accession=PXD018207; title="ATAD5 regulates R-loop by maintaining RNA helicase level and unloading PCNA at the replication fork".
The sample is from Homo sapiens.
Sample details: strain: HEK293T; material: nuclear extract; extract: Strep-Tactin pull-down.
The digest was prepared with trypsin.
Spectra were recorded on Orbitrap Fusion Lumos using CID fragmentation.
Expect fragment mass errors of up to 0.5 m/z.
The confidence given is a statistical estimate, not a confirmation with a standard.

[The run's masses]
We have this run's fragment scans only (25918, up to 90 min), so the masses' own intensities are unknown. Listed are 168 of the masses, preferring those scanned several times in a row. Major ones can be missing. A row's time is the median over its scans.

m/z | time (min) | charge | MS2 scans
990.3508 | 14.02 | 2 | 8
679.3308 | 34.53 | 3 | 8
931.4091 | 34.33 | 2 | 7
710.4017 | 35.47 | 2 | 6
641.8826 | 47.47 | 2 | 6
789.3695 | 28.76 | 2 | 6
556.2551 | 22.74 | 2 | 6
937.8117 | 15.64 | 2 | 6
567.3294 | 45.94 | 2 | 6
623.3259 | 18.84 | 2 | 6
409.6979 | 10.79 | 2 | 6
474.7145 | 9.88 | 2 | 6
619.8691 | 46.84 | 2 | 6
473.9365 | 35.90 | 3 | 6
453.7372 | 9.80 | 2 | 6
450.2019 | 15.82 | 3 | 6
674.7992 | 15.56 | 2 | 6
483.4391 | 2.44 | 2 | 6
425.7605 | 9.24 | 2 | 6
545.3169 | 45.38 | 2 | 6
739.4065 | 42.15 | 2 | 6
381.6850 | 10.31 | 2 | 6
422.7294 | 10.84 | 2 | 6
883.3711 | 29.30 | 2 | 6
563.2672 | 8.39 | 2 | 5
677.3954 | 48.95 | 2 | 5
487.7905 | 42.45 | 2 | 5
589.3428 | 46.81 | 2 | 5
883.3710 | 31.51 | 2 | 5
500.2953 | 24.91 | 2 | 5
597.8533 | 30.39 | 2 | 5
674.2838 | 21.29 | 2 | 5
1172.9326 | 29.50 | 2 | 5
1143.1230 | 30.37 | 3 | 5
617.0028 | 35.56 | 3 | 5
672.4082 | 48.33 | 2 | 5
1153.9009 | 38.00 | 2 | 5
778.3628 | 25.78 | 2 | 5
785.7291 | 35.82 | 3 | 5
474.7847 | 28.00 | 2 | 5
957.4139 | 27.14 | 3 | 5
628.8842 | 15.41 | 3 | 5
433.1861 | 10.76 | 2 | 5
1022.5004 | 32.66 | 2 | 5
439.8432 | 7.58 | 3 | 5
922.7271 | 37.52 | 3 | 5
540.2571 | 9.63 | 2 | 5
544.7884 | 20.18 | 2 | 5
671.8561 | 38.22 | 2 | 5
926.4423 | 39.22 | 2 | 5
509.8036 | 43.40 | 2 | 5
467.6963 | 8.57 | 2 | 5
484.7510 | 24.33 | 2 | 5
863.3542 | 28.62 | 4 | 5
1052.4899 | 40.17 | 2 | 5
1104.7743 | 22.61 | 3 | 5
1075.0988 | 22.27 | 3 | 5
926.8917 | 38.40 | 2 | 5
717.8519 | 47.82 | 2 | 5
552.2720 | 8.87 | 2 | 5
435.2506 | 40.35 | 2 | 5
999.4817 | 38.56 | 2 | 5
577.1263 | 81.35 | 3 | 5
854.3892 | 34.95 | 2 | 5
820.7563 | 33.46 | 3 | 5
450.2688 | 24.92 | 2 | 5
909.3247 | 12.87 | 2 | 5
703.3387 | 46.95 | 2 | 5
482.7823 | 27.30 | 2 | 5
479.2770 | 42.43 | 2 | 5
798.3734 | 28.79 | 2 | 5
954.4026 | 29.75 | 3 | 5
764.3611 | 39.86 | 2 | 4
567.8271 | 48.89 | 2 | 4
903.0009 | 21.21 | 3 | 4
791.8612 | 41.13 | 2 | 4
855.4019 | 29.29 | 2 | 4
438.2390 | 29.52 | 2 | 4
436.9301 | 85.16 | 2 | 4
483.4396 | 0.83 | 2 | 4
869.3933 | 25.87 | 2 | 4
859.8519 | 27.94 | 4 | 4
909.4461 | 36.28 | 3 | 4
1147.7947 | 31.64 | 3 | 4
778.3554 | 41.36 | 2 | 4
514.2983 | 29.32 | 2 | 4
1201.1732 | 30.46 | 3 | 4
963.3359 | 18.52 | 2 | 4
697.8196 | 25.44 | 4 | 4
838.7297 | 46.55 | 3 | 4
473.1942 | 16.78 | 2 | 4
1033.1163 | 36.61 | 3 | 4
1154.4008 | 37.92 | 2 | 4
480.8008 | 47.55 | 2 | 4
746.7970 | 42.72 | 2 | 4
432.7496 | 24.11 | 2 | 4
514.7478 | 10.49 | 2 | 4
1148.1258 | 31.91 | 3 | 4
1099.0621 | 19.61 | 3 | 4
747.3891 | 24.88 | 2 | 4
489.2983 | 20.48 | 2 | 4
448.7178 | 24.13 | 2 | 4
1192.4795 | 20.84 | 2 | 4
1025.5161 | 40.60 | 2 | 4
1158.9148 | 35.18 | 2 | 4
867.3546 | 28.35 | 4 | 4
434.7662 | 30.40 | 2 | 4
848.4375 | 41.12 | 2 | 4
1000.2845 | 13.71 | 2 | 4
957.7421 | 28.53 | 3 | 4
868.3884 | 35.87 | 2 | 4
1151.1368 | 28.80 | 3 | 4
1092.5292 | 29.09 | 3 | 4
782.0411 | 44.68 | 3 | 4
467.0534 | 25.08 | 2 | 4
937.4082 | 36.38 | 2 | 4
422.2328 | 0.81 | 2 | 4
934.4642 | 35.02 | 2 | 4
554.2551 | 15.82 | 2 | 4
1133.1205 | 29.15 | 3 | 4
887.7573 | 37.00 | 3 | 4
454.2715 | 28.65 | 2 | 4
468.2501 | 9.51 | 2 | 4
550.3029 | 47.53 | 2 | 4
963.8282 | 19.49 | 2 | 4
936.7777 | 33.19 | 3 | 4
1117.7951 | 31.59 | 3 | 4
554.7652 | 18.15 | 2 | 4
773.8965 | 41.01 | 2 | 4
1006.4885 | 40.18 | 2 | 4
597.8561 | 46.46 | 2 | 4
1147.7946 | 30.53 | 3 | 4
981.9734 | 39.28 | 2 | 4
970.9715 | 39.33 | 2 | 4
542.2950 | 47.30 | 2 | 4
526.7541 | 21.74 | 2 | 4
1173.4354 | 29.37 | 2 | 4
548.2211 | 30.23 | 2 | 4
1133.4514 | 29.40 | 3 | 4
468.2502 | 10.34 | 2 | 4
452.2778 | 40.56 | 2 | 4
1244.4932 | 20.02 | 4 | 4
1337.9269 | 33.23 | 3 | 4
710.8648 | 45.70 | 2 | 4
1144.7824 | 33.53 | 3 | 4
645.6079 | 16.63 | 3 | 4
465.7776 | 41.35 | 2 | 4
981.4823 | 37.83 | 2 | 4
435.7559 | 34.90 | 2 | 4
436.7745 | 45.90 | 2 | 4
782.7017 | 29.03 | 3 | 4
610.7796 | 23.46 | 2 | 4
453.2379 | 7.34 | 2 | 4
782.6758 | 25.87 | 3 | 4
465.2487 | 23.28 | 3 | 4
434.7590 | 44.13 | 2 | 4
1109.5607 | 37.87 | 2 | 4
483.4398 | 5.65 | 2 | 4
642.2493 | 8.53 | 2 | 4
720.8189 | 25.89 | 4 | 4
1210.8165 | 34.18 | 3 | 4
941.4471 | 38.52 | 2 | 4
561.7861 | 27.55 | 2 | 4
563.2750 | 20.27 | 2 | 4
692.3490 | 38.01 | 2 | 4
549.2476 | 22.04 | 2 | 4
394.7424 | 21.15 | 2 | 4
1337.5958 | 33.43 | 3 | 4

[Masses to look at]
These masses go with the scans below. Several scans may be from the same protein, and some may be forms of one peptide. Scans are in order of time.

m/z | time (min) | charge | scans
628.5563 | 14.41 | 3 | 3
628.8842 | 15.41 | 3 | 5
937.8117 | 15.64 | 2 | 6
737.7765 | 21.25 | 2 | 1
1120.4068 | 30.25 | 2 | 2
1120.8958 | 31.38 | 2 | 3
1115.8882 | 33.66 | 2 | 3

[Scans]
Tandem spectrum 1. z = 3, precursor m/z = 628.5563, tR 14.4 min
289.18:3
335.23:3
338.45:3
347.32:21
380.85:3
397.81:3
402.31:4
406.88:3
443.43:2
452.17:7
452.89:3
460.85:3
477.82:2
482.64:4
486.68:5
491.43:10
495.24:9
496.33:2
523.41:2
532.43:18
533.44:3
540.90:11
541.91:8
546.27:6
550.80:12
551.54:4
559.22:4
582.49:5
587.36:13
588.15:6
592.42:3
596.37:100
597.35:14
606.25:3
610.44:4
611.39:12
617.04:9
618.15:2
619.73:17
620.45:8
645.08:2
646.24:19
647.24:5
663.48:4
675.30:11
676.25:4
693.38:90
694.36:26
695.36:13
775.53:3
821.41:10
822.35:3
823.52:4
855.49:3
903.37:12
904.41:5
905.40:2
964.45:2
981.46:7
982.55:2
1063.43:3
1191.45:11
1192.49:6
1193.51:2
Labelled peaks: [(335.23, "y2 +C[Carbamidomethyl]R"), (495.24, "y3 +C[Carbamidomethyl]"), (693.38, "y5 +PT"), (347.32, "y5^2+"), (821.41, "y6 +Q"), (981.46, "y7 +C[Carbamidomethyl]"), (491.43, "y7^2+"), (619.73, "y9^2+ +PC[Carbamidomethyl]"), (663.48, "y10^2+ +S"), (823.52, "y12^2+ +C[Carbamidomethyl]C[Carbamidomethyl]"), (559.22, "b4"), (646.24, "b5 +S"), (903.37, "b7 +PC[Carbamidomethyl]"), (452.17, "b7^2+"), (1063.43, "b8 +C[Carbamidomethyl]"), (532.43, "b8^2+"), (1191.45, "b9 +Q"), (775.53, "b12^2+ +PTC[Carbamidomethyl]"), (855.49, "b13^2+ +C[Carbamidomethyl]"), (675.30, "y5-H2O"), (964.45, "y7-NH3"), (587.36, "b9-H2O^2+"), (596.37, "y4 or b9^2+"), (496.33, "y3 M+1"), (647.24, "b5 M+1"), (676.25, "y5-H2O M+1"), (694.36, "y5 M+1"), (822.35, "y6 M+1"), (904.41, "b7 M+1"), (982.55, "y7 M+1"), (1192.49, "b9 M+1")]
What it could be:
1) THC[Carbamidomethyl]C[Carbamidomethyl]SPC[Carbamidomethyl]C[Carbamidomethyl]QPTC[Carbamidomethyl]C[Carbamidomethyl]R, 99%
From: Keratin-associated protein 9-9 (KRTAP9-9, Q9BYP9) (or a close relative), a common contaminant

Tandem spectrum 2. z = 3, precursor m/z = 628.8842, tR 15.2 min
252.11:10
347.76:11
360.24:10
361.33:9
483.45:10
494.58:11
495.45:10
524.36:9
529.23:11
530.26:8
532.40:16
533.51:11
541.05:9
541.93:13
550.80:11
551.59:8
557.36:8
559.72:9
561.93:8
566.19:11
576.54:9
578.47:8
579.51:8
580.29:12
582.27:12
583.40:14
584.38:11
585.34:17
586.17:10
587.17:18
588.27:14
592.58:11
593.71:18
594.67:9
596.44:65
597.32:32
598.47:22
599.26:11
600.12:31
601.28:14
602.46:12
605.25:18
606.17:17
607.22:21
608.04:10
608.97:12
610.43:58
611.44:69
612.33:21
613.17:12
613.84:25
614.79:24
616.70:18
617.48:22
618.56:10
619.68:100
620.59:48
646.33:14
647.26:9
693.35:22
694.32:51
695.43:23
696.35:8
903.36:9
Labelled peaks: [(694.32, "y5"), (646.33, "b5"), (903.36, "b7 +PC[Carbamidomethyl]"), (532.40, "b8^2+ +C[Carbamidomethyl]"), (596.44, "b9^2+ +Q"), (580.29, "y4-NH3"), (611.44, "y9-H2O^2+")]
What it could be:
1) THC[Carbamidomethyl]C[Carbamidomethyl]SPC[Carbamidomethyl]C[Carbamidomethyl]QPTC[Carbamidomethyl]C[Carbamidomethyl]R[Deamidated], 30%
2) THC[Carbamidomethyl]C[Carbamidomethyl]SPC[Carbamidomethyl]C[Carbamidomethyl]Q[Deamidated]PTC[Carbamidomethyl]C[Carbamidomethyl]R, 5%
Too few site-determining ions to place the modification firmly.
From: Keratin-associated protein 9-9 (KRTAP9-9, Q9BYP9) (or a close relative), a common contaminant, if the peptide is right

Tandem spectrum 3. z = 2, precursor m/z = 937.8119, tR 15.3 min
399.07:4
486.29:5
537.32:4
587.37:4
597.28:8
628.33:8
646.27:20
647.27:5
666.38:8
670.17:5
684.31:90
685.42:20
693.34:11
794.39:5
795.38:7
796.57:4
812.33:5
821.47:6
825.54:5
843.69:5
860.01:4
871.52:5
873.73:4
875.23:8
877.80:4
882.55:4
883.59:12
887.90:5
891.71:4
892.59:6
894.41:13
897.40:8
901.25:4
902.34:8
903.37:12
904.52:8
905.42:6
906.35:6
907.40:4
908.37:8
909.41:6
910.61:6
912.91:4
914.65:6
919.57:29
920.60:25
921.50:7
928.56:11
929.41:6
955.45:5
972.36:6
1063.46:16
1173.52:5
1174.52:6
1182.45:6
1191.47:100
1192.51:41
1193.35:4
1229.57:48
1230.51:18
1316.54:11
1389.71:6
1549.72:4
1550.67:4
Relative to scan 1, the neutral mass is about 9.04 Da lighter. Shared peaks include that scan's b5, b7, b8 and b9. Moved by the same mass: that scan's y3 to 486.29, y5 to 684.31, y6 to 812.33, y7 to 972.36.
Labelled peaks: [(486.29, "y3 +C[Carbamidomethyl]C[Trioxidation]R"), (587.37, "y4 +T"), (684.31, "y5 +P"), (812.33, "y6 +Q"), (972.36, "y7 +C[Carbamidomethyl]"), (1229.57, "y9 +PC[Carbamidomethyl]"), (1316.54, "y10 +S"), (399.07, "b3 +THC[Carbamidomethyl]"), (646.27, "b5 +C[Carbamidomethyl]S"), (903.37, "b7 +PC[Carbamidomethyl]"), (1063.46, "b8 +C[Carbamidomethyl]"), (1191.47, "b9 +Q"), (1549.72, "b12 +PTC[Carbamidomethyl]"), (666.38, "y5-H2O"), (794.39, "y6-H2O"), (795.38, "y6-NH3"), (955.45, "y7-NH3"), (628.33, "b5-H2O"), (1173.52, "b9-H2O"), (1174.52, "b9-NH3"), (647.27, "b5 M+1"), (685.42, "y5 M+1"), (796.57, "y6-NH3 M+1"), (904.52, "b7 M+1"), (1192.51, "b9 M+1"), (1230.51, "y9 M+1"), (1550.67, "b12 M+1")]
What it could be:
1) THC[Carbamidomethyl]C[Carbamidomethyl]SPC[Carbamidomethyl]C[Carbamidomethyl]QPTC[Carbamidomethyl]C[Trioxidation]R, 85%
From: Keratin-associated protein 9-9 (KRTAP9-9, Q9BYP9) (or a close relative), a common contaminant

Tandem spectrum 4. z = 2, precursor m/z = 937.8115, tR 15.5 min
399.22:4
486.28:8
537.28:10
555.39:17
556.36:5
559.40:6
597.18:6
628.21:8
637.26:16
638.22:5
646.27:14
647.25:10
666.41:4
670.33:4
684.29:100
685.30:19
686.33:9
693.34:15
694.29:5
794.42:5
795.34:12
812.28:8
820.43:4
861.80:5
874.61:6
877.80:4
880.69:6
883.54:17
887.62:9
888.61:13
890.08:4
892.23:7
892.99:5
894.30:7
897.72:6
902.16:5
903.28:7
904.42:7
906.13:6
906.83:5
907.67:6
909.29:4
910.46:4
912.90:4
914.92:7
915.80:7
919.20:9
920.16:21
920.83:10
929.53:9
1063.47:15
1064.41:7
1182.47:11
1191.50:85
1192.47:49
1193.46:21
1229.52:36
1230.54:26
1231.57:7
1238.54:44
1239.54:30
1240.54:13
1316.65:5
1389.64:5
The same precursor as scan 3 and at about the same time. The peaks in common include that scan's b7, b8, b9, y3, y5, y6, y9 and y10.
Labelled peaks: [(486.28, "y3 +C[Carbamidomethyl]C[Trioxidation]R"), (684.29, "y5 +PT"), (812.28, "y6 +Q"), (1229.52, "y9 +PC[Carbamidomethyl]C[Carbamidomethyl]"), (1316.65, "y10 +S"), (887.62, "y13^2+ +HC[Carbamidomethyl]C[Carbamidomethyl]"), (399.22, "b3 +THC[Carbamidomethyl]"), (559.40, "b4 +C[Carbamidomethyl]"), (646.27, "b5 +S"), (903.28, "b7 +PC[Carbamidomethyl]"), (1063.47, "b8 +C[Carbamidomethyl]"), (1191.50, "b9 +Q"), (1389.64, "b11 +PT"), (666.41, "y5-H2O"), (794.42, "y6-H2O"), (795.34, "y6-NH3"), (628.21, "b5-H2O"), (685.30, "y5 M+1"), (1064.41, "b8 M+1"), (1192.47, "b9 M+1"), (1230.54, "y9 M+1")]
What it could be:
1) THC[Carbamidomethyl]C[Carbamidomethyl]SPC[Carbamidomethyl]C[Carbamidomethyl]QPTC[Carbamidomethyl]C[Trioxidation]R, 85%
From: Keratin-associated protein 9-9 (KRTAP9-9, Q9BYP9) (or a close relative), a common contaminant

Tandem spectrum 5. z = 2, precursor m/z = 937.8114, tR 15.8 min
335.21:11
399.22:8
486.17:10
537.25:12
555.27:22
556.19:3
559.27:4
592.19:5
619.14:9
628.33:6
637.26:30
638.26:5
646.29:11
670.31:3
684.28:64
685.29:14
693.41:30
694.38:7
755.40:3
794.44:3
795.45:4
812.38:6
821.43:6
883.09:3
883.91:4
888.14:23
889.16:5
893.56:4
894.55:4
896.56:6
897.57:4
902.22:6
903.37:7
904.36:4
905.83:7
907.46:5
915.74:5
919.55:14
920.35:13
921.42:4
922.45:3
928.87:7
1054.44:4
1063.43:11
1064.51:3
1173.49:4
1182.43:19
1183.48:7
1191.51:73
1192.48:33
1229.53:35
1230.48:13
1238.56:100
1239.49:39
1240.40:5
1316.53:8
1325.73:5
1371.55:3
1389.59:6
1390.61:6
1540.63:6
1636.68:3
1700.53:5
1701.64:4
The same precursor as scan 4 and at about the same time. A modification may sit on another residue here, which would move the fragments between the two sites. Shared peaks include that scan's b8, b9, b11, y3, y5, y6, y9 and y10.
Labelled peaks: [(335.21, "y2 +C[Carbamidomethyl]R"), (486.17, "y3 +C[Trioxidation]"), (684.28, "y5 +PT"), (812.38, "y6 +Q"), (1229.53, "y9 +PC[Carbamidomethyl]C[Carbamidomethyl]"), (1316.53, "y10 +S"), (1636.68, "y12 +C[Carbamidomethyl]C[Carbamidomethyl]"), (399.22, "b3 +THC[Carbamidomethyl]"), (559.27, "b4 +C[Carbamidomethyl]"), (646.29, "b5 +S"), (903.37, "b7 +PC[Carbamidomethyl]"), (1063.43, "b8 +C[Carbamidomethyl]"), (1191.51, "b9 +Q"), (1389.59, "b11 +PT"), (1540.63, "b12 +C[Trioxidation]"), (1700.53, "b13 +C[Carbamidomethyl]"), (794.44, "y6-H2O"), (795.45, "y6-NH3"), (628.33, "b5-H2O"), (1173.49, "b9-H2O"), (1371.55, "b11-H2O"), (928.87, "p-H2O^2+"), (685.29, "y5 M+1"), (904.36, "b7 M+1"), (1064.51, "b8 M+1"), (1192.48, "b9 M+1"), (1230.48, "y9 M+1"), (1390.61, "b11 M+1"), (1701.64, "b13 M+1")]
What it could be:
1) THC[Carbamidomethyl]C[Carbamidomethyl]SPC[Carbamidomethyl]C[Carbamidomethyl]QPTC[Trioxidation]C[Carbamidomethyl]R, 90%
From: Keratin-associated protein 9-9 (KRTAP9-9, Q9BYP9) (or a close relative), a common contaminant

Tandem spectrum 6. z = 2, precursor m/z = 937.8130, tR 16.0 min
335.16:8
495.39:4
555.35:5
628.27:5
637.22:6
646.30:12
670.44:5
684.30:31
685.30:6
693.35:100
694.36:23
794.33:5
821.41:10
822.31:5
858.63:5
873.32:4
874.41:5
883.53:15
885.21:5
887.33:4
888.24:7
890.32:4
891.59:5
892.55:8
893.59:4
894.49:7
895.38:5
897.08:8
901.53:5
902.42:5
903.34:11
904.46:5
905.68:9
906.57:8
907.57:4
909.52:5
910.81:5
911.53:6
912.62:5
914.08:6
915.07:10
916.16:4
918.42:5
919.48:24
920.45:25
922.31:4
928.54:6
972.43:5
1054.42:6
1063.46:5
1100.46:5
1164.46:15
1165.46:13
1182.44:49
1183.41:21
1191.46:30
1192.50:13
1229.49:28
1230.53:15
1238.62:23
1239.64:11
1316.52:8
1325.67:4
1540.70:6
Same precursor as scan 3. A modification may sit on another residue here, which would move the fragments between the two sites. Recurring here: scan 3's b5, b7, y7, y9 and y10.
Labelled peaks: [(335.16, "y2 +C[Carbamidomethyl]R"), (495.39, "y3 +C[Carbamidomethyl]"), (693.35, "y5 +PT"), (821.41, "y6 +Q"), (972.43, "y7 +C[Trioxidation]"), (1229.49, "y9 +PC[Carbamidomethyl]"), (1316.52, "y10 +S"), (887.33, "y13^2+ +HC[Carbamidomethyl]C[Carbamidomethyl]"), (646.30, "b5"), (903.34, "b7 +PC[Carbamidomethyl]"), (1054.42, "b8 +C[Trioxidation]"), (1182.44, "b9 +Q"), (628.27, "b5-H2O"), (1164.46, "b9-H2O"), (694.36, "y5 M+1"), (822.31, "y6 M+1"), (904.46, "b7 M+1"), (1165.46, "b9-H2O M+1"), (1183.41, "b9 M+1"), (1230.53, "y9 M+1")]
What it could be:
1) THC[Carbamidomethyl]C[Carbamidomethyl]SPC[Carbamidomethyl]C[Trioxidation]QPTC[Carbamidomethyl]C[Carbamidomethyl]R, 90%
From: Keratin-associated protein 9-9 (KRTAP9-9, Q9BYP9) (or a close relative), a common contaminant

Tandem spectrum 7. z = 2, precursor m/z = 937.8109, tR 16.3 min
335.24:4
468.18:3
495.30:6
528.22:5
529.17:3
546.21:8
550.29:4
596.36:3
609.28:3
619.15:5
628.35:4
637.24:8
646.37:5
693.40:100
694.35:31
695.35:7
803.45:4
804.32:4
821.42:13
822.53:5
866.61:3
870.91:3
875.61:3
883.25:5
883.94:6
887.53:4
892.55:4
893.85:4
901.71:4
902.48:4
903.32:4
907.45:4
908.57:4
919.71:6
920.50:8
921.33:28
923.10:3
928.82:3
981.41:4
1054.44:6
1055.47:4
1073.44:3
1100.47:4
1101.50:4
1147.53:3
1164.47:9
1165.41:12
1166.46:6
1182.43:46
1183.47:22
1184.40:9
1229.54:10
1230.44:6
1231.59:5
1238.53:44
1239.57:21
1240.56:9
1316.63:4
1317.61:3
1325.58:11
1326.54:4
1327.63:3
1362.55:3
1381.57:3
Same precursor as scan 6 and at about the same time. A modification may sit on another residue here, which would move the fragments between the two sites. The peaks in common include that scan's b8, b9, y2, y3, y5, y6 and y13^2+.
Labelled peaks: [(335.24, "y2 +C[Carbamidomethyl]R"), (495.30, "y3 +C[Carbamidomethyl]"), (596.36, "y4 +T"), (693.40, "y5 +P"), (821.42, "y6 +Q"), (981.41, "y7 +C[Carbamidomethyl]"), (1238.53, "y9 +PC[Carbamidomethyl]"), (1325.58, "y10 +S"), (887.53, "y13^2+ +HC[Trioxidation]C[Carbamidomethyl]"), (550.29, "b4"), (637.24, "b5 +S"), (1054.44, "b8 +PC[Carbamidomethyl]C[Carbamidomethyl]"), (1182.43, "b9 +Q"), (803.45, "y6-H2O"), (804.32, "y6-NH3"), (619.15, "b5-H2O"), (1164.47, "b9-H2O"), (1165.41, "b9-NH3"), (1362.55, "b11-H2O"), (609.28, "a5"), (694.35, "y5 M+1"), (822.53, "y6 M+1"), (1055.47, "b8 M+1"), (1166.46, "b9-NH3 M+1"), (1183.47, "b9 M+1"), (1239.57, "y9 M+1"), (1326.54, "y10 M+1")]
What it could be:
1) THC[Trioxidation]C[Carbamidomethyl]SPC[Carbamidomethyl]C[Carbamidomethyl]QPTC[Carbamidomethyl]C[Carbamidomethyl]R, 85%
From: Keratin-associated protein 9-9 (KRTAP9-9, Q9BYP9) (or a close relative), a common contaminant

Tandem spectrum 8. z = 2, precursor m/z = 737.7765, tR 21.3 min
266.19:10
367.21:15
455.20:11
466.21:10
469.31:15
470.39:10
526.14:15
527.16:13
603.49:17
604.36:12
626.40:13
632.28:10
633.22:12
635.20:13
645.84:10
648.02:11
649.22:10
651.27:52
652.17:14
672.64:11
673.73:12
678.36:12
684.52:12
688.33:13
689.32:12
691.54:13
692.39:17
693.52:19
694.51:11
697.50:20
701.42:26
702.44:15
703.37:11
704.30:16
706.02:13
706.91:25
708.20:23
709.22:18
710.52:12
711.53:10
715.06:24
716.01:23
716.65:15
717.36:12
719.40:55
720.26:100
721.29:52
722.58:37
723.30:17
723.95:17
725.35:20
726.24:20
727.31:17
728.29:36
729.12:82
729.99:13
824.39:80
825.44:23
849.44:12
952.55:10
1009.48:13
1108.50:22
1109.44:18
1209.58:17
Labelled peaks: [(266.19, "y2 +SC[Carbamidomethyl]"), (466.21, "y4 +LS"), (626.40, "y5 +C[Carbamidomethyl]"), (824.39, "y7 +PT"), (952.55, "y8 +Q"), (651.27, "b5"), (849.44, "b7 +PT"), (1009.48, "b8 +C[Carbamidomethyl]"), (1209.58, "b10 +LS"), (633.22, "b5-H2O"), (729.12, "p-H2O^2+"), (652.17, "b5 M+1"), (825.44, "y7 M+1")]
What it could be:
1) TTC[Carbamidomethyl]C[Carbamidomethyl]QPTC[Carbamidomethyl]LSSC[Carbamidomethyl], 99%
From: Keratin-associated protein 9-9 (KRTAP9-9, Q9BYP9) (or a close relative), a common contaminant

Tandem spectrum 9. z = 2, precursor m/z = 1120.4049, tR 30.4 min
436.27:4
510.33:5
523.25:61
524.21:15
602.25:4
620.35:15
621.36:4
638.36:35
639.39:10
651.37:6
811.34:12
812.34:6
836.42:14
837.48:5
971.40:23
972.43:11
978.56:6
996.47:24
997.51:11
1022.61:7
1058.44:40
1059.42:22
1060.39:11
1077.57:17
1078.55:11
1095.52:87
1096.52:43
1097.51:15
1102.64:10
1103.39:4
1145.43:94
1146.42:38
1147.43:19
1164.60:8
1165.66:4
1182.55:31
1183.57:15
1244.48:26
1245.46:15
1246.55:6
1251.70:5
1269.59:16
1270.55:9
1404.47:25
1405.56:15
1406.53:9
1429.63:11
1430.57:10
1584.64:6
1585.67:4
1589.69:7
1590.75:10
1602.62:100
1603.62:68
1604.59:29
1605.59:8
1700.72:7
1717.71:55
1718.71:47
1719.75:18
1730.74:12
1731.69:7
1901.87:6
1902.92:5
Labelled peaks: [(523.25, "y4"), (651.37, "y5 +Q"), (811.34, "y6 +C[Carbamidomethyl]"), (971.40, "y7 +C[Carbamidomethyl]"), (1058.44, "y8 +S"), (1145.43, "y9 +S"), (1244.48, "y10 +V"), (1404.47, "y11 +C[Carbamidomethyl]"), (1602.62, "y13 +PT"), (1730.74, "y14 +Q"), (510.33, "b4"), (638.36, "b5 +Q"), (836.42, "b7 +PT"), (996.47, "b8 +C[Carbamidomethyl]"), (1095.52, "b9 +V"), (1182.55, "b10 +S"), (1269.59, "b11 +S"), (1429.63, "b12 +C[Carbamidomethyl]"), (1589.69, "b13 +C[Carbamidomethyl]"), (1717.71, "b14 +Q"), (1901.87, "b16 +PS"), (1584.64, "y13-H2O"), (620.35, "b5-H2O"), (978.56, "b8-H2O"), (1077.57, "b9-H2O"), (1164.60, "b10-H2O"), (1251.70, "b11-H2O"), (1700.72, "b14-NH3"), (524.21, "y4 M+1"), (639.39, "b5 M+1"), (812.34, "y6 M+1"), (837.48, "b7 M+1"), (972.43, "y7 M+1"), (997.51, "b8 M+1"), (1059.42, "y8 M+1"), (1096.52, "b9 M+1"), (1146.42, "y9 M+1"), (1183.57, "b10 M+1"), (1245.46, "y10 M+1"), (1270.55, "b11 M+1"), (1405.56, "y11 M+1"), (1430.57, "b12 M+1"), (1603.62, "y13 M+1"), (1718.71, "b14 M+1"), (1731.69, "y14 M+1"), (1902.92, "b16 M+1")]
What it could be:
1) TTC[Carbamidomethyl]FQPTC[Carbamidomethyl]VSSC[Carbamidomethyl]C[Carbamidomethyl]QPSC[Carbamidomethyl]C[Carbamidomethyl], 99%
From: Keratin-associated protein 9-9 (KRTAP9-9, Q9BYP9) (or a close relative), a common contaminant

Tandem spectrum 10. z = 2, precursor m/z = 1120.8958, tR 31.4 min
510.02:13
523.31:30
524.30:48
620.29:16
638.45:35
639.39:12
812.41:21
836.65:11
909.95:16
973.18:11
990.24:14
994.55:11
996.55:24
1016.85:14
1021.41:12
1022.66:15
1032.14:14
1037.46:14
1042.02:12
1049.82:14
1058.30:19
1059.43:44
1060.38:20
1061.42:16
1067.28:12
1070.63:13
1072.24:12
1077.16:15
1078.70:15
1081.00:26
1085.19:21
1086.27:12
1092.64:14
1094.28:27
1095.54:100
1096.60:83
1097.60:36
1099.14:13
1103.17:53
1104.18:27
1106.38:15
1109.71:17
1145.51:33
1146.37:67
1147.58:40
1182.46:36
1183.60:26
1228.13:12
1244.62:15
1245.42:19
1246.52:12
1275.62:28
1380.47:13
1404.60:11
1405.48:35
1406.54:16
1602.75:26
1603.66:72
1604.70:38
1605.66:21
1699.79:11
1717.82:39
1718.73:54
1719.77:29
Against scan 9, this peptide measures about 0.98 Da heavier. Recurring here: scan 9's b5, b8, b9, b10 and y4.
Labelled peaks: [(523.31, "y4"), (812.41, "y6 +C[Carbamidomethyl]Q[Deamidated]"), (1059.43, "y8 +SC[Carbamidomethyl]"), (1146.37, "y9 +S"), (1245.42, "y10 +V"), (1405.48, "y11 +C[Carbamidomethyl]"), (1603.66, "y13 +PT"), (638.45, "b5"), (996.55, "b8 +PTC[Carbamidomethyl]"), (1095.54, "b9 +V"), (1182.46, "b10 +S"), (1718.73, "b14"), (620.29, "b5-H2O"), (639.39, "b5 M+1"), (1060.38, "y8 M+1"), (1096.60, "b9 M+1"), (1183.60, "b10 M+1"), (1246.52, "y10 M+1"), (1406.54, "y11 M+1"), (1604.70, "y13 M+1"), (1719.77, "b14 M+1")]
What it could be:
1) TTC[Carbamidomethyl]FQPTC[Carbamidomethyl]VSSC[Carbamidomethyl]C[Carbamidomethyl]Q[Deamidated]PSC[Carbamidomethyl]C[Carbamidomethyl], 75%
From: Keratin-associated protein 9-9 (KRTAP9-9, Q9BYP9) (or a close relative), a common contaminant, if the peptide is right

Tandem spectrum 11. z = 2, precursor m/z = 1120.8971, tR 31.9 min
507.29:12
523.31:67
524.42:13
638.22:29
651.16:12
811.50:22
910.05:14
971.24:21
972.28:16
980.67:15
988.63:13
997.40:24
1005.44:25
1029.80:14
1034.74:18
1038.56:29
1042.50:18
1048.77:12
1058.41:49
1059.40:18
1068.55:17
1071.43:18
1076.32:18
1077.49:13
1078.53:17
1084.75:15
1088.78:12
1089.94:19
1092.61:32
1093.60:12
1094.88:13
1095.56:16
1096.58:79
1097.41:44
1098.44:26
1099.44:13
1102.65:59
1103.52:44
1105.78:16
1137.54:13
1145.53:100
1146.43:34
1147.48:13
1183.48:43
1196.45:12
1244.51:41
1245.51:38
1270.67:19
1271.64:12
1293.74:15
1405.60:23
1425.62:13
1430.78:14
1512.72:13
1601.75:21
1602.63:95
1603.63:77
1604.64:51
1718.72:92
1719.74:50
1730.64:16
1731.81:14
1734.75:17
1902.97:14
Relative to scan 9, this peptide measures about 0.98 Da heavier. The peaks in common include that scan's y4, y5, y6, y7, y8, y9, y10 and y13.
Labelled peaks: [(523.31, "y4"), (651.16, "y5 +Q"), (811.50, "y6 +C[Carbamidomethyl]"), (971.24, "y7 +C[Carbamidomethyl]"), (1058.41, "y8 +S"), (1145.53, "y9 +S"), (1244.51, "y10 +V"), (1602.63, "y13 +PTC[Carbamidomethyl]"), (997.40, "b8"), (1096.58, "b9 +V"), (1183.48, "b10 +S"), (1270.67, "b11 +S"), (1430.78, "b12 +C[Carbamidomethyl]"), (1718.72, "b14 +C[Carbamidomethyl]Q"), (1902.97, "b16 +PS"), (1078.53, "b9-H2O"), (1068.55, "a9"), (524.42, "y4 M+1"), (972.28, "y7 M+1"), (1059.40, "y8 M+1"), (1097.41, "b9 M+1"), (1146.43, "y9 M+1"), (1245.51, "y10 M+1"), (1271.64, "b11 M+1"), (1603.63, "y13 M+1"), (1719.74, "b14 M+1")]
What it could be:
1) TTC[Carbamidomethyl]FQ[Deamidated]PTC[Carbamidomethyl]VSSC[Carbamidomethyl]C[Carbamidomethyl]QPSC[Carbamidomethyl]C[Carbamidomethyl], 75%
From: Keratin-associated protein 9-9 (KRTAP9-9, Q9BYP9) (or a close relative), a common contaminant, if the peptide is right

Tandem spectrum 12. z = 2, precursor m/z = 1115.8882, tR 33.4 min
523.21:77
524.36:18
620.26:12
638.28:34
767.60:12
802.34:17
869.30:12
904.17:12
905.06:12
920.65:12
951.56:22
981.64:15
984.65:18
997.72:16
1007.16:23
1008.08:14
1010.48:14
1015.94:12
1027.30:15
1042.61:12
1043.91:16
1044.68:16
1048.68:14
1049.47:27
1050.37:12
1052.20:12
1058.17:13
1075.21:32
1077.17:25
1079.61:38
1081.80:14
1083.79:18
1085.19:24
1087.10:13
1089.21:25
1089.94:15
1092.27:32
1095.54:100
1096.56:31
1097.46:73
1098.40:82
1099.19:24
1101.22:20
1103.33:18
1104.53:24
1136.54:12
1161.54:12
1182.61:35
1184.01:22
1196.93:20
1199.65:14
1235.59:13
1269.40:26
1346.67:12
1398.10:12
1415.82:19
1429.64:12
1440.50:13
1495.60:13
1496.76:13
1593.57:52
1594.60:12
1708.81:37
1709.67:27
Labelled peaks: [(523.21, "y4"), (802.34, "y6 +C[Trioxidation]Q"), (1049.47, "y8 +SC[Carbamidomethyl]"), (1593.57, "y13"), (638.28, "b5"), (1095.54, "b9"), (1182.61, "b10 +S"), (1429.64, "b12 +SC[Carbamidomethyl]"), (1708.81, "b14 +C[Trioxidation]Q"), (620.26, "b5-H2O"), (524.36, "y4 M+1"), (1050.37, "y8 M+1"), (1096.56, "b9 M+1"), (1594.60, "y13 M+1"), (1709.67, "b14 M+1")]
What it could be:
1) TTC[Carbamidomethyl]FQPTC[Carbamidomethyl]VSSC[Carbamidomethyl]C[Trioxidation]QPSC[Carbamidomethyl]C[Carbamidomethyl], 40%
From: Keratin-associated protein 9-9 (KRTAP9-9, Q9BYP9) (or a close relative), a common contaminant, if the peptide is right

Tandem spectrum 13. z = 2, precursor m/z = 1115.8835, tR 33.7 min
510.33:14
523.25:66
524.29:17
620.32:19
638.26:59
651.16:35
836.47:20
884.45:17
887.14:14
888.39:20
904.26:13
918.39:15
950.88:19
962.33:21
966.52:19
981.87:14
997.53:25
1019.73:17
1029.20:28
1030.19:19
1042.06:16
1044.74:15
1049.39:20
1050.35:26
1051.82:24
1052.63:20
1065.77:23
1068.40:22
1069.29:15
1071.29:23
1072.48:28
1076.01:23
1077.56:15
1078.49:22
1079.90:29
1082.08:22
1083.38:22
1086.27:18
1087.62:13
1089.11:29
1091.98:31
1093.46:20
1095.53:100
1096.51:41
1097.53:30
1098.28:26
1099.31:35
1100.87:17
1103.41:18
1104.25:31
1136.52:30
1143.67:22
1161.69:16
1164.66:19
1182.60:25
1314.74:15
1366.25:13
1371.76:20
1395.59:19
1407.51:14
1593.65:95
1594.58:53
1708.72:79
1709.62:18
Labelled peaks: [(523.25, "y4"), (651.16, "y5 +Q"), (962.33, "y7 +C[Trioxidation]C[Carbamidomethyl]"), (1049.39, "y8 +S"), (1136.52, "y9 +S"), (1395.59, "y11 +C[Carbamidomethyl]V"), (1593.65, "y13 +PT"), (510.33, "b4"), (638.26, "b5 +Q"), (836.47, "b7 +PT"), (1095.53, "b9 +C[Carbamidomethyl]V"), (1182.60, "b10 +S"), (1708.72, "b14"), (620.32, "b5-H2O"), (1077.56, "b9-H2O"), (1078.49, "b9-NH3"), (1164.66, "b10-H2O"), (524.29, "y4 M+1"), (1096.51, "b9 M+1"), (1594.58, "y13 M+1"), (1709.62, "b14 M+1")]
What it could be:
1) TTC[Carbamidomethyl]FQPTC[Carbamidomethyl]VSSC[Trioxidation]C[Carbamidomethyl]QPSC[Carbamidomethyl]C[Carbamidomethyl], 40%
From: Keratin-associated protein 9-9 (KRTAP9-9, Q9BYP9) (or a close relative), a common contaminant, if the peptide is right

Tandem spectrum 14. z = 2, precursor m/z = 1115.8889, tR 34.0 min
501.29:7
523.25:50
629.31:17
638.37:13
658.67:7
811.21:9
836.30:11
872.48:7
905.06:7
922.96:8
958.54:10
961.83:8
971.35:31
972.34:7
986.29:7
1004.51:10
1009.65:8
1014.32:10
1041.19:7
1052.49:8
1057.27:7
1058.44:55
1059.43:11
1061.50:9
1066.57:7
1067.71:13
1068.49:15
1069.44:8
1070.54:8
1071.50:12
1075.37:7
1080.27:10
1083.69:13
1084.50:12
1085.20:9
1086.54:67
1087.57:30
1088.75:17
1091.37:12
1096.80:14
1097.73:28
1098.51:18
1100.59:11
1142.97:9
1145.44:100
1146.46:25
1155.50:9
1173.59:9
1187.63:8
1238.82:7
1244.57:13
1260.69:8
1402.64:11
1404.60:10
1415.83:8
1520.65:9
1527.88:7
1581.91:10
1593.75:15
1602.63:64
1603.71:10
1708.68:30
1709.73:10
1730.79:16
Labelled peaks: [(523.25, "y4"), (811.21, "y6 +C[Carbamidomethyl]Q"), (971.35, "y7 +C[Carbamidomethyl]"), (1058.44, "y8 +S"), (1145.44, "y9 +S"), (1244.57, "y10 +V"), (1593.75, "y13 +PTC[Trioxidation]"), (638.37, "b5"), (1086.54, "b9"), (1173.59, "b10 +S"), (1260.69, "b11 +S"), (1708.68, "b14 +C[Carbamidomethyl]C[Carbamidomethyl]Q"), (1068.49, "b9-H2O"), (1155.50, "b10-H2O"), (1402.64, "b12-H2O"), (972.34, "y7 M+1"), (1059.43, "y8 M+1"), (1087.57, "b9 M+1"), (1146.46, "y9 M+1"), (1709.73, "b14 M+1")]
What it could be:
1) TTC[Carbamidomethyl]FQPTC[Trioxidation]VSSC[Carbamidomethyl]C[Carbamidomethyl]QPSC[Carbamidomethyl]C[Carbamidomethyl], 40%
From: Keratin-associated protein 9-9 (KRTAP9-9, Q9BYP9) (or a close relative), a common contaminant, if the peptide is right

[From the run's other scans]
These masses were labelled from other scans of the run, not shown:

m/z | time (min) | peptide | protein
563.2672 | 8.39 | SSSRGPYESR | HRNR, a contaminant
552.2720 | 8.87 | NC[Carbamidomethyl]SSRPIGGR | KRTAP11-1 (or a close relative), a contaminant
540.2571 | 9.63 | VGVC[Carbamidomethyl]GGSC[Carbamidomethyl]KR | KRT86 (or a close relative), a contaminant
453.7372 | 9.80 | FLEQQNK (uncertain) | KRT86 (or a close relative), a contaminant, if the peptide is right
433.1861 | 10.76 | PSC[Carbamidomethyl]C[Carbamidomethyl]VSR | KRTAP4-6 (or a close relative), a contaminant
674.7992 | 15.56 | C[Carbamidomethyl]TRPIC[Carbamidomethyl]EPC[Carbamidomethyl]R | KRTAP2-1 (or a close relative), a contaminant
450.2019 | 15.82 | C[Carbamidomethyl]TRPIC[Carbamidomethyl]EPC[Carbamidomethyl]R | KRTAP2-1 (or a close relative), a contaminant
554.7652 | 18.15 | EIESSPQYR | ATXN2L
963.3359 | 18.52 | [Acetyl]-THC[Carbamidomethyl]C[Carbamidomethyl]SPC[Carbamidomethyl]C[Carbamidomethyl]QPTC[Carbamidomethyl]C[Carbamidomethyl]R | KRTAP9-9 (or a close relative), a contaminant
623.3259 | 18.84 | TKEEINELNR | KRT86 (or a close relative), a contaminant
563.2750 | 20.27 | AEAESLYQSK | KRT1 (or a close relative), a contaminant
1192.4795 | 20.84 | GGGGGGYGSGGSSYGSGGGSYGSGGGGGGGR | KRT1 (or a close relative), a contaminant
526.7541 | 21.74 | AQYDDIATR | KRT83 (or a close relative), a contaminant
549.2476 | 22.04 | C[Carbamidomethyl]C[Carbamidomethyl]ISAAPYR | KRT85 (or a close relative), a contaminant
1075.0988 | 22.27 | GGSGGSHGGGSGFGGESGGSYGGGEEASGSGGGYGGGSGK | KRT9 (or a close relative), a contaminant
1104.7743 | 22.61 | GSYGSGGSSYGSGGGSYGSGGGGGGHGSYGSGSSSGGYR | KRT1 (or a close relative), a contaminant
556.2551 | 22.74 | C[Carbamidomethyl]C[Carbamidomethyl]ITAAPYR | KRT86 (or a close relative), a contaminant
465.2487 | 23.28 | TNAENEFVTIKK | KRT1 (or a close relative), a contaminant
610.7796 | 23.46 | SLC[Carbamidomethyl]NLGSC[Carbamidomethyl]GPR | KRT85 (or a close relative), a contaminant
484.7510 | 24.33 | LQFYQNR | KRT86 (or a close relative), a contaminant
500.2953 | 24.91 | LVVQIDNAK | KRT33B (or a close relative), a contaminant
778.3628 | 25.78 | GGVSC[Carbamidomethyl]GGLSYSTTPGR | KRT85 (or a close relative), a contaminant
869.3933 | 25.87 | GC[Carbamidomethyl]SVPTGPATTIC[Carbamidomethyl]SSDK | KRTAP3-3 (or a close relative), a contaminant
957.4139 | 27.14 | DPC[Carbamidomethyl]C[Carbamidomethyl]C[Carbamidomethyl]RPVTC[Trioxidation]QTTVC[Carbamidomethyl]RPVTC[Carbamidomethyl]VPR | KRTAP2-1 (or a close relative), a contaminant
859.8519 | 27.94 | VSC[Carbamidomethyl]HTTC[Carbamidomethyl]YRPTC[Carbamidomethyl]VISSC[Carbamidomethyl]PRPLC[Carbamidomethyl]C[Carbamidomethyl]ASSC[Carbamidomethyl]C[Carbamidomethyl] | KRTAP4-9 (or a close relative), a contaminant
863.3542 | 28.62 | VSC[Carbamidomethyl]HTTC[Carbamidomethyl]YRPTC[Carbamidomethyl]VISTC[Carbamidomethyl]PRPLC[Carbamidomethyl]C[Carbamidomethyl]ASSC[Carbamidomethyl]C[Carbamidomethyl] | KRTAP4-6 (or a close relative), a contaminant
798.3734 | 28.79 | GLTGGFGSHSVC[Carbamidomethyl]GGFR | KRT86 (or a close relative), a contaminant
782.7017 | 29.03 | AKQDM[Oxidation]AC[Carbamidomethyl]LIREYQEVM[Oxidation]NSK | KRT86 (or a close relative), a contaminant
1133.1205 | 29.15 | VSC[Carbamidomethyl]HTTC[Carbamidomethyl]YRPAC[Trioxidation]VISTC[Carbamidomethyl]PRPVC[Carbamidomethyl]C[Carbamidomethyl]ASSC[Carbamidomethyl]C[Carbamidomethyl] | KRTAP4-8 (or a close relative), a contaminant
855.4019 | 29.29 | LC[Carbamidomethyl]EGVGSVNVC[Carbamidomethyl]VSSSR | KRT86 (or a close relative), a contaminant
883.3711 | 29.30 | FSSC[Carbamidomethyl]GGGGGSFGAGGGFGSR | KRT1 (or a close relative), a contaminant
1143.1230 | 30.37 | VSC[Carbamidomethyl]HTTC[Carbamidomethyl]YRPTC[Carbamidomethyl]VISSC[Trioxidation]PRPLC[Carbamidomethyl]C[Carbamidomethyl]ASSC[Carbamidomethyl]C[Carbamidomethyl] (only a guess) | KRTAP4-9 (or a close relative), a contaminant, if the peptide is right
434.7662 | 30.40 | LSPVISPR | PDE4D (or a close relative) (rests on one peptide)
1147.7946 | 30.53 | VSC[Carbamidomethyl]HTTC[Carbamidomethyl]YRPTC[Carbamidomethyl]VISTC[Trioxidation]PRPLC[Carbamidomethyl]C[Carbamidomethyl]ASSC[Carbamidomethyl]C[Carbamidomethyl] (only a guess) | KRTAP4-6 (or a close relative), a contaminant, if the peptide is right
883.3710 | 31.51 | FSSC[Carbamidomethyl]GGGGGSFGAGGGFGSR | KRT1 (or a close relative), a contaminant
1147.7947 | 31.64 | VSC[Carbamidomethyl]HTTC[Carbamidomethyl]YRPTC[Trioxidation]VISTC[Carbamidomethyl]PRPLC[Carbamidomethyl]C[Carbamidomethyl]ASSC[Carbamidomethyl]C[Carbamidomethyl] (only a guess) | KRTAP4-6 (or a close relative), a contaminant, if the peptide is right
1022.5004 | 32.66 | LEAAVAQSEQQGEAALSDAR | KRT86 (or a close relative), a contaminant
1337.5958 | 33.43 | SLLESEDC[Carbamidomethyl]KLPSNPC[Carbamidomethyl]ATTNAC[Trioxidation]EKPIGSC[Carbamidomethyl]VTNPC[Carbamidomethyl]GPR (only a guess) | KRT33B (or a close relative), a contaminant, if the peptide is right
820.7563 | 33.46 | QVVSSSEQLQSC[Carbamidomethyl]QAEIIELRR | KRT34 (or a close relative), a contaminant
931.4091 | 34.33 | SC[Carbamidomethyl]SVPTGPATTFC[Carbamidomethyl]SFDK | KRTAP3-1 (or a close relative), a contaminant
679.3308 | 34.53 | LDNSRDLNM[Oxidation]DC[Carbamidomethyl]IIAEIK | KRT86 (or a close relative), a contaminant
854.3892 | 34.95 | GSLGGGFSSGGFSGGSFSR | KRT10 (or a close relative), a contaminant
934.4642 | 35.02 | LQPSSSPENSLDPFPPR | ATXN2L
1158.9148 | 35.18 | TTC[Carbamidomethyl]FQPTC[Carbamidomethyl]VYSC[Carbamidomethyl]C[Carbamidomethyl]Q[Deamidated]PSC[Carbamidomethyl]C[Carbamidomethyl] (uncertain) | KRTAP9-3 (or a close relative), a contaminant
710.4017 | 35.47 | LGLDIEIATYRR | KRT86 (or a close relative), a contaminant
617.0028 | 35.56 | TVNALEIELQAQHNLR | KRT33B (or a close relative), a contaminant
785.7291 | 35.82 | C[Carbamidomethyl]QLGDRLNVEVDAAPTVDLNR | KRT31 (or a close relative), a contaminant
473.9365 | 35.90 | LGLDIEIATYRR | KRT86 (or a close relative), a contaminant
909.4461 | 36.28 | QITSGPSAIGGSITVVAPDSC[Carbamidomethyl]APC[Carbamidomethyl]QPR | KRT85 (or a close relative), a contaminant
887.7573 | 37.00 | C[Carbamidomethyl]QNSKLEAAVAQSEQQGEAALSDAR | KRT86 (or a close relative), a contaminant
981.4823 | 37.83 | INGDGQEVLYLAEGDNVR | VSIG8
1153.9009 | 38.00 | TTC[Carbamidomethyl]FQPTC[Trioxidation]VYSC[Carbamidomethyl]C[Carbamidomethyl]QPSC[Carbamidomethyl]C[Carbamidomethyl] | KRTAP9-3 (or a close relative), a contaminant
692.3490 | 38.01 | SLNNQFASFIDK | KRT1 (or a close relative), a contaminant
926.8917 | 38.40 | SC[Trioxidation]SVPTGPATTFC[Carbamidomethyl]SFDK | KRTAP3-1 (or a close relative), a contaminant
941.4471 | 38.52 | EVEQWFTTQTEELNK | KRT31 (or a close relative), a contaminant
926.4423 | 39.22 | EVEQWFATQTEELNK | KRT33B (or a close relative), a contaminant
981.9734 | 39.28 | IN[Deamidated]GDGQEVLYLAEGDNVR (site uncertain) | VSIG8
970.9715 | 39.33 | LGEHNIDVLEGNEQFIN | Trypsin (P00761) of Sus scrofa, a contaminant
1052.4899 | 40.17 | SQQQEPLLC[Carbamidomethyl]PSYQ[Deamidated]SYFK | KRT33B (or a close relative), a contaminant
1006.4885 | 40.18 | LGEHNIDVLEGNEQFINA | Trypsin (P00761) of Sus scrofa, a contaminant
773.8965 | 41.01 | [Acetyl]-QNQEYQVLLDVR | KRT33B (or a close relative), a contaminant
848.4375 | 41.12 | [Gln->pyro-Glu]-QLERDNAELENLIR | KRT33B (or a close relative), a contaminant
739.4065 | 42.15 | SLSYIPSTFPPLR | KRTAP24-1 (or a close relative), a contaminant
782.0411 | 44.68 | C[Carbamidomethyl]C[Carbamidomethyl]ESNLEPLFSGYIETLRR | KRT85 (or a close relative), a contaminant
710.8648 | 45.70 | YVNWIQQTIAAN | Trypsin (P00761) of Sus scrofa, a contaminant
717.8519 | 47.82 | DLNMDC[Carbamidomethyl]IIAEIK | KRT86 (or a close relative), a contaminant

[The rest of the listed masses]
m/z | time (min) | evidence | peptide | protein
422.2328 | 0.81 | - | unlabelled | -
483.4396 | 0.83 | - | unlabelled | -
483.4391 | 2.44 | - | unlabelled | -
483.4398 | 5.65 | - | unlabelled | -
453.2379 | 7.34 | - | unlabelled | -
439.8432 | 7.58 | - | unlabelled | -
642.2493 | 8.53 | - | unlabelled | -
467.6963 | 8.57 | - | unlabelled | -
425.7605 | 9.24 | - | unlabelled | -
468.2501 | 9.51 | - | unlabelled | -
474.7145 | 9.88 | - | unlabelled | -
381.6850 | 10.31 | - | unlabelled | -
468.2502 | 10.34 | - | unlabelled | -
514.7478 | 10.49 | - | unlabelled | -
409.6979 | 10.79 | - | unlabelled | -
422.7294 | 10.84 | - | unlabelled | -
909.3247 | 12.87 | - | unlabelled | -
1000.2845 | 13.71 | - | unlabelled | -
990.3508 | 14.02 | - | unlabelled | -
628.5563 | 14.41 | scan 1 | THC[Carbamidomethyl]C[Carbamidomethyl]SPC[Carbamidomethyl]C[Carbamidomethyl]QPTC[Carbamidomethyl]C[Carbamidomethyl]R | KRTAP9-9 (or a close relative), a contaminant
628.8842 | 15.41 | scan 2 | THC[Carbamidomethyl]C[Carbamidomethyl]SPC[Carbamidomethyl]C[Carbamidomethyl]QPTC[Carbamidomethyl]C[Carbamidomethyl]R[Deamidated] (only a guess) | KRTAP9-9 (or a close relative), a contaminant, if the peptide is right
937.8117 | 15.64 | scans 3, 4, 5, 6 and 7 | THC[Carbamidomethyl]C[Carbamidomethyl]SPC[Carbamidomethyl]C[Trioxidation]QPTC[Carbamidomethyl]C[Carbamidomethyl]R | KRTAP9-9 (or a close relative), a contaminant
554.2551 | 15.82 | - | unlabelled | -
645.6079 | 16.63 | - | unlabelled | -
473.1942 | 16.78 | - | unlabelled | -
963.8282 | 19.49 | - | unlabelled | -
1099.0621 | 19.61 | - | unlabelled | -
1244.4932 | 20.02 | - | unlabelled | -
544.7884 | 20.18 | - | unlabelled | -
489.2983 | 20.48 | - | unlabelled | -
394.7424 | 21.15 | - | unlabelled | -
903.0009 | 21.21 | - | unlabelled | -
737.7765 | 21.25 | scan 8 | TTC[Carbamidomethyl]C[Carbamidomethyl]QPTC[Carbamidomethyl]LSSC[Carbamidomethyl] | KRTAP9-9 (or a close relative), a contaminant
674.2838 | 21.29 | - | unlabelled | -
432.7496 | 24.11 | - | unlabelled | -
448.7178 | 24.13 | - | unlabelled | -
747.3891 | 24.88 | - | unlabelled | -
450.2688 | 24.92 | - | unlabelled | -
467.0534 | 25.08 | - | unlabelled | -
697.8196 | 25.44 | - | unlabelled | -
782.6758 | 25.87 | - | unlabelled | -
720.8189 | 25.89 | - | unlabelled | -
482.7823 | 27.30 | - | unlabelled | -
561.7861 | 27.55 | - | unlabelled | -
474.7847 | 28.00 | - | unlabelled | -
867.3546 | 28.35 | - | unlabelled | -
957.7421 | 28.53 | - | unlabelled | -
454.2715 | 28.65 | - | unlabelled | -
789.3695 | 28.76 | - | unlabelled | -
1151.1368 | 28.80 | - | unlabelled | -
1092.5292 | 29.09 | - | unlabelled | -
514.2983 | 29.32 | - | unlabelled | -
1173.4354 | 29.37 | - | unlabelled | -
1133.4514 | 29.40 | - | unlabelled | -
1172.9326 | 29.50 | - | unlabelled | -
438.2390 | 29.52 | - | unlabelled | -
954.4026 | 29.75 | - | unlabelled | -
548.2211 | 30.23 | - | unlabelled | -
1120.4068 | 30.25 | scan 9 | TTC[Carbamidomethyl]FQPTC[Carbamidomethyl]VSSC[Carbamidomethyl]C[Carbamidomethyl]QPSC[Carbamidomethyl]C[Carbamidomethyl] | KRTAP9-9 (or a close relative), a contaminant
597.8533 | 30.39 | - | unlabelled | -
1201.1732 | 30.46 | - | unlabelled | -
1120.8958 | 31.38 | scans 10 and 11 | TTC[Carbamidomethyl]FQPTC[Carbamidomethyl]VSSC[Carbamidomethyl]C[Carbamidomethyl]Q[Deamidated]PSC[Carbamidomethyl]C[Carbamidomethyl] (uncertain) | KRTAP9-9 (or a close relative), a contaminant, if the peptide is right
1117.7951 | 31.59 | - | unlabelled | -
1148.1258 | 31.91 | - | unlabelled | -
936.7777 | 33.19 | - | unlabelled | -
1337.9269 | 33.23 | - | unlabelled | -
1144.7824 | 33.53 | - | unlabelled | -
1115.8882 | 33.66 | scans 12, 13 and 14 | TTC[Carbamidomethyl]FQPTC[Carbamidomethyl]VSSC[Trioxidation]C[Carbamidomethyl]QPSC[Carbamidomethyl]C[Carbamidomethyl] (only a guess) | KRTAP9-9 (or a close relative), a contaminant, if the peptide is right
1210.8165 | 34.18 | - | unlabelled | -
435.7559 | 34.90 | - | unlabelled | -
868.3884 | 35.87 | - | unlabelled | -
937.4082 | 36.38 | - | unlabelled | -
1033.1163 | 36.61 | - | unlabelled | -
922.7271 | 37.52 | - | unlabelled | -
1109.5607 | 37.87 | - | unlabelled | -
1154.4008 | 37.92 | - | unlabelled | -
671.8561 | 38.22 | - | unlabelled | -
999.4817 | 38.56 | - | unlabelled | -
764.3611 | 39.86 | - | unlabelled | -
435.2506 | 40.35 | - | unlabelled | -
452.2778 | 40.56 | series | likely a PEG-type polymer or detergent, one of a series 44.026 Da apart in neutral mass | -
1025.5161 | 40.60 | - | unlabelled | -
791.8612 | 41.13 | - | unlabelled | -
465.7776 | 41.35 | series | likely a PEG-type polymer or detergent, one of a series 44.026 Da apart in neutral mass | -
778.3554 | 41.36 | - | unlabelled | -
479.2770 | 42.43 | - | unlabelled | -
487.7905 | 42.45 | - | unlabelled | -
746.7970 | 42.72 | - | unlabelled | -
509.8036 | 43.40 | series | likely a PEG-type polymer or detergent, one of a series 44.026 Da apart in neutral mass | -
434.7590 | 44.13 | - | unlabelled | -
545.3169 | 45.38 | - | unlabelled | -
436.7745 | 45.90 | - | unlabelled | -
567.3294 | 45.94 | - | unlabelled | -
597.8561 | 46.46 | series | likely a PEG-type polymer or detergent, one of a series 44.026 Da apart in neutral mass | -
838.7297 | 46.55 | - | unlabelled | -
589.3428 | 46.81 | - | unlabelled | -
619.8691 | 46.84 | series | likely a PEG-type polymer or detergent, one of a series 44.026 Da apart in neutral mass | -
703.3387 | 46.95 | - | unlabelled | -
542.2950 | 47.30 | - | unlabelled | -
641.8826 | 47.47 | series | likely a PEG-type polymer or detergent, one of a series 44.026 Da apart in neutral mass | -
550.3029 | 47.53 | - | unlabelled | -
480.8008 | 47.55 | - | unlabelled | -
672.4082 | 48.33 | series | likely a PEG-type polymer or detergent, one of a series 44.026 Da apart in neutral mass | -
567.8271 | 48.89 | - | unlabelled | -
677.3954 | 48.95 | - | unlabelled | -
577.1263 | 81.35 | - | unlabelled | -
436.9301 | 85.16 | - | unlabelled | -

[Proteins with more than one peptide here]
- Scans 1, 3, 4, 5, 6, 7, 8 and 9: 3 peptides of Keratin-associated protein 9-9 (KRTAP9-9, Q9BYP9), a common contaminant. These scans cover residues 2-15, 64-75 and 137-154 of its 154 residues. 2 of the peptides could also come from a close relative. Scans 2, 10, 11, 12, 13 and 14 may belong here too.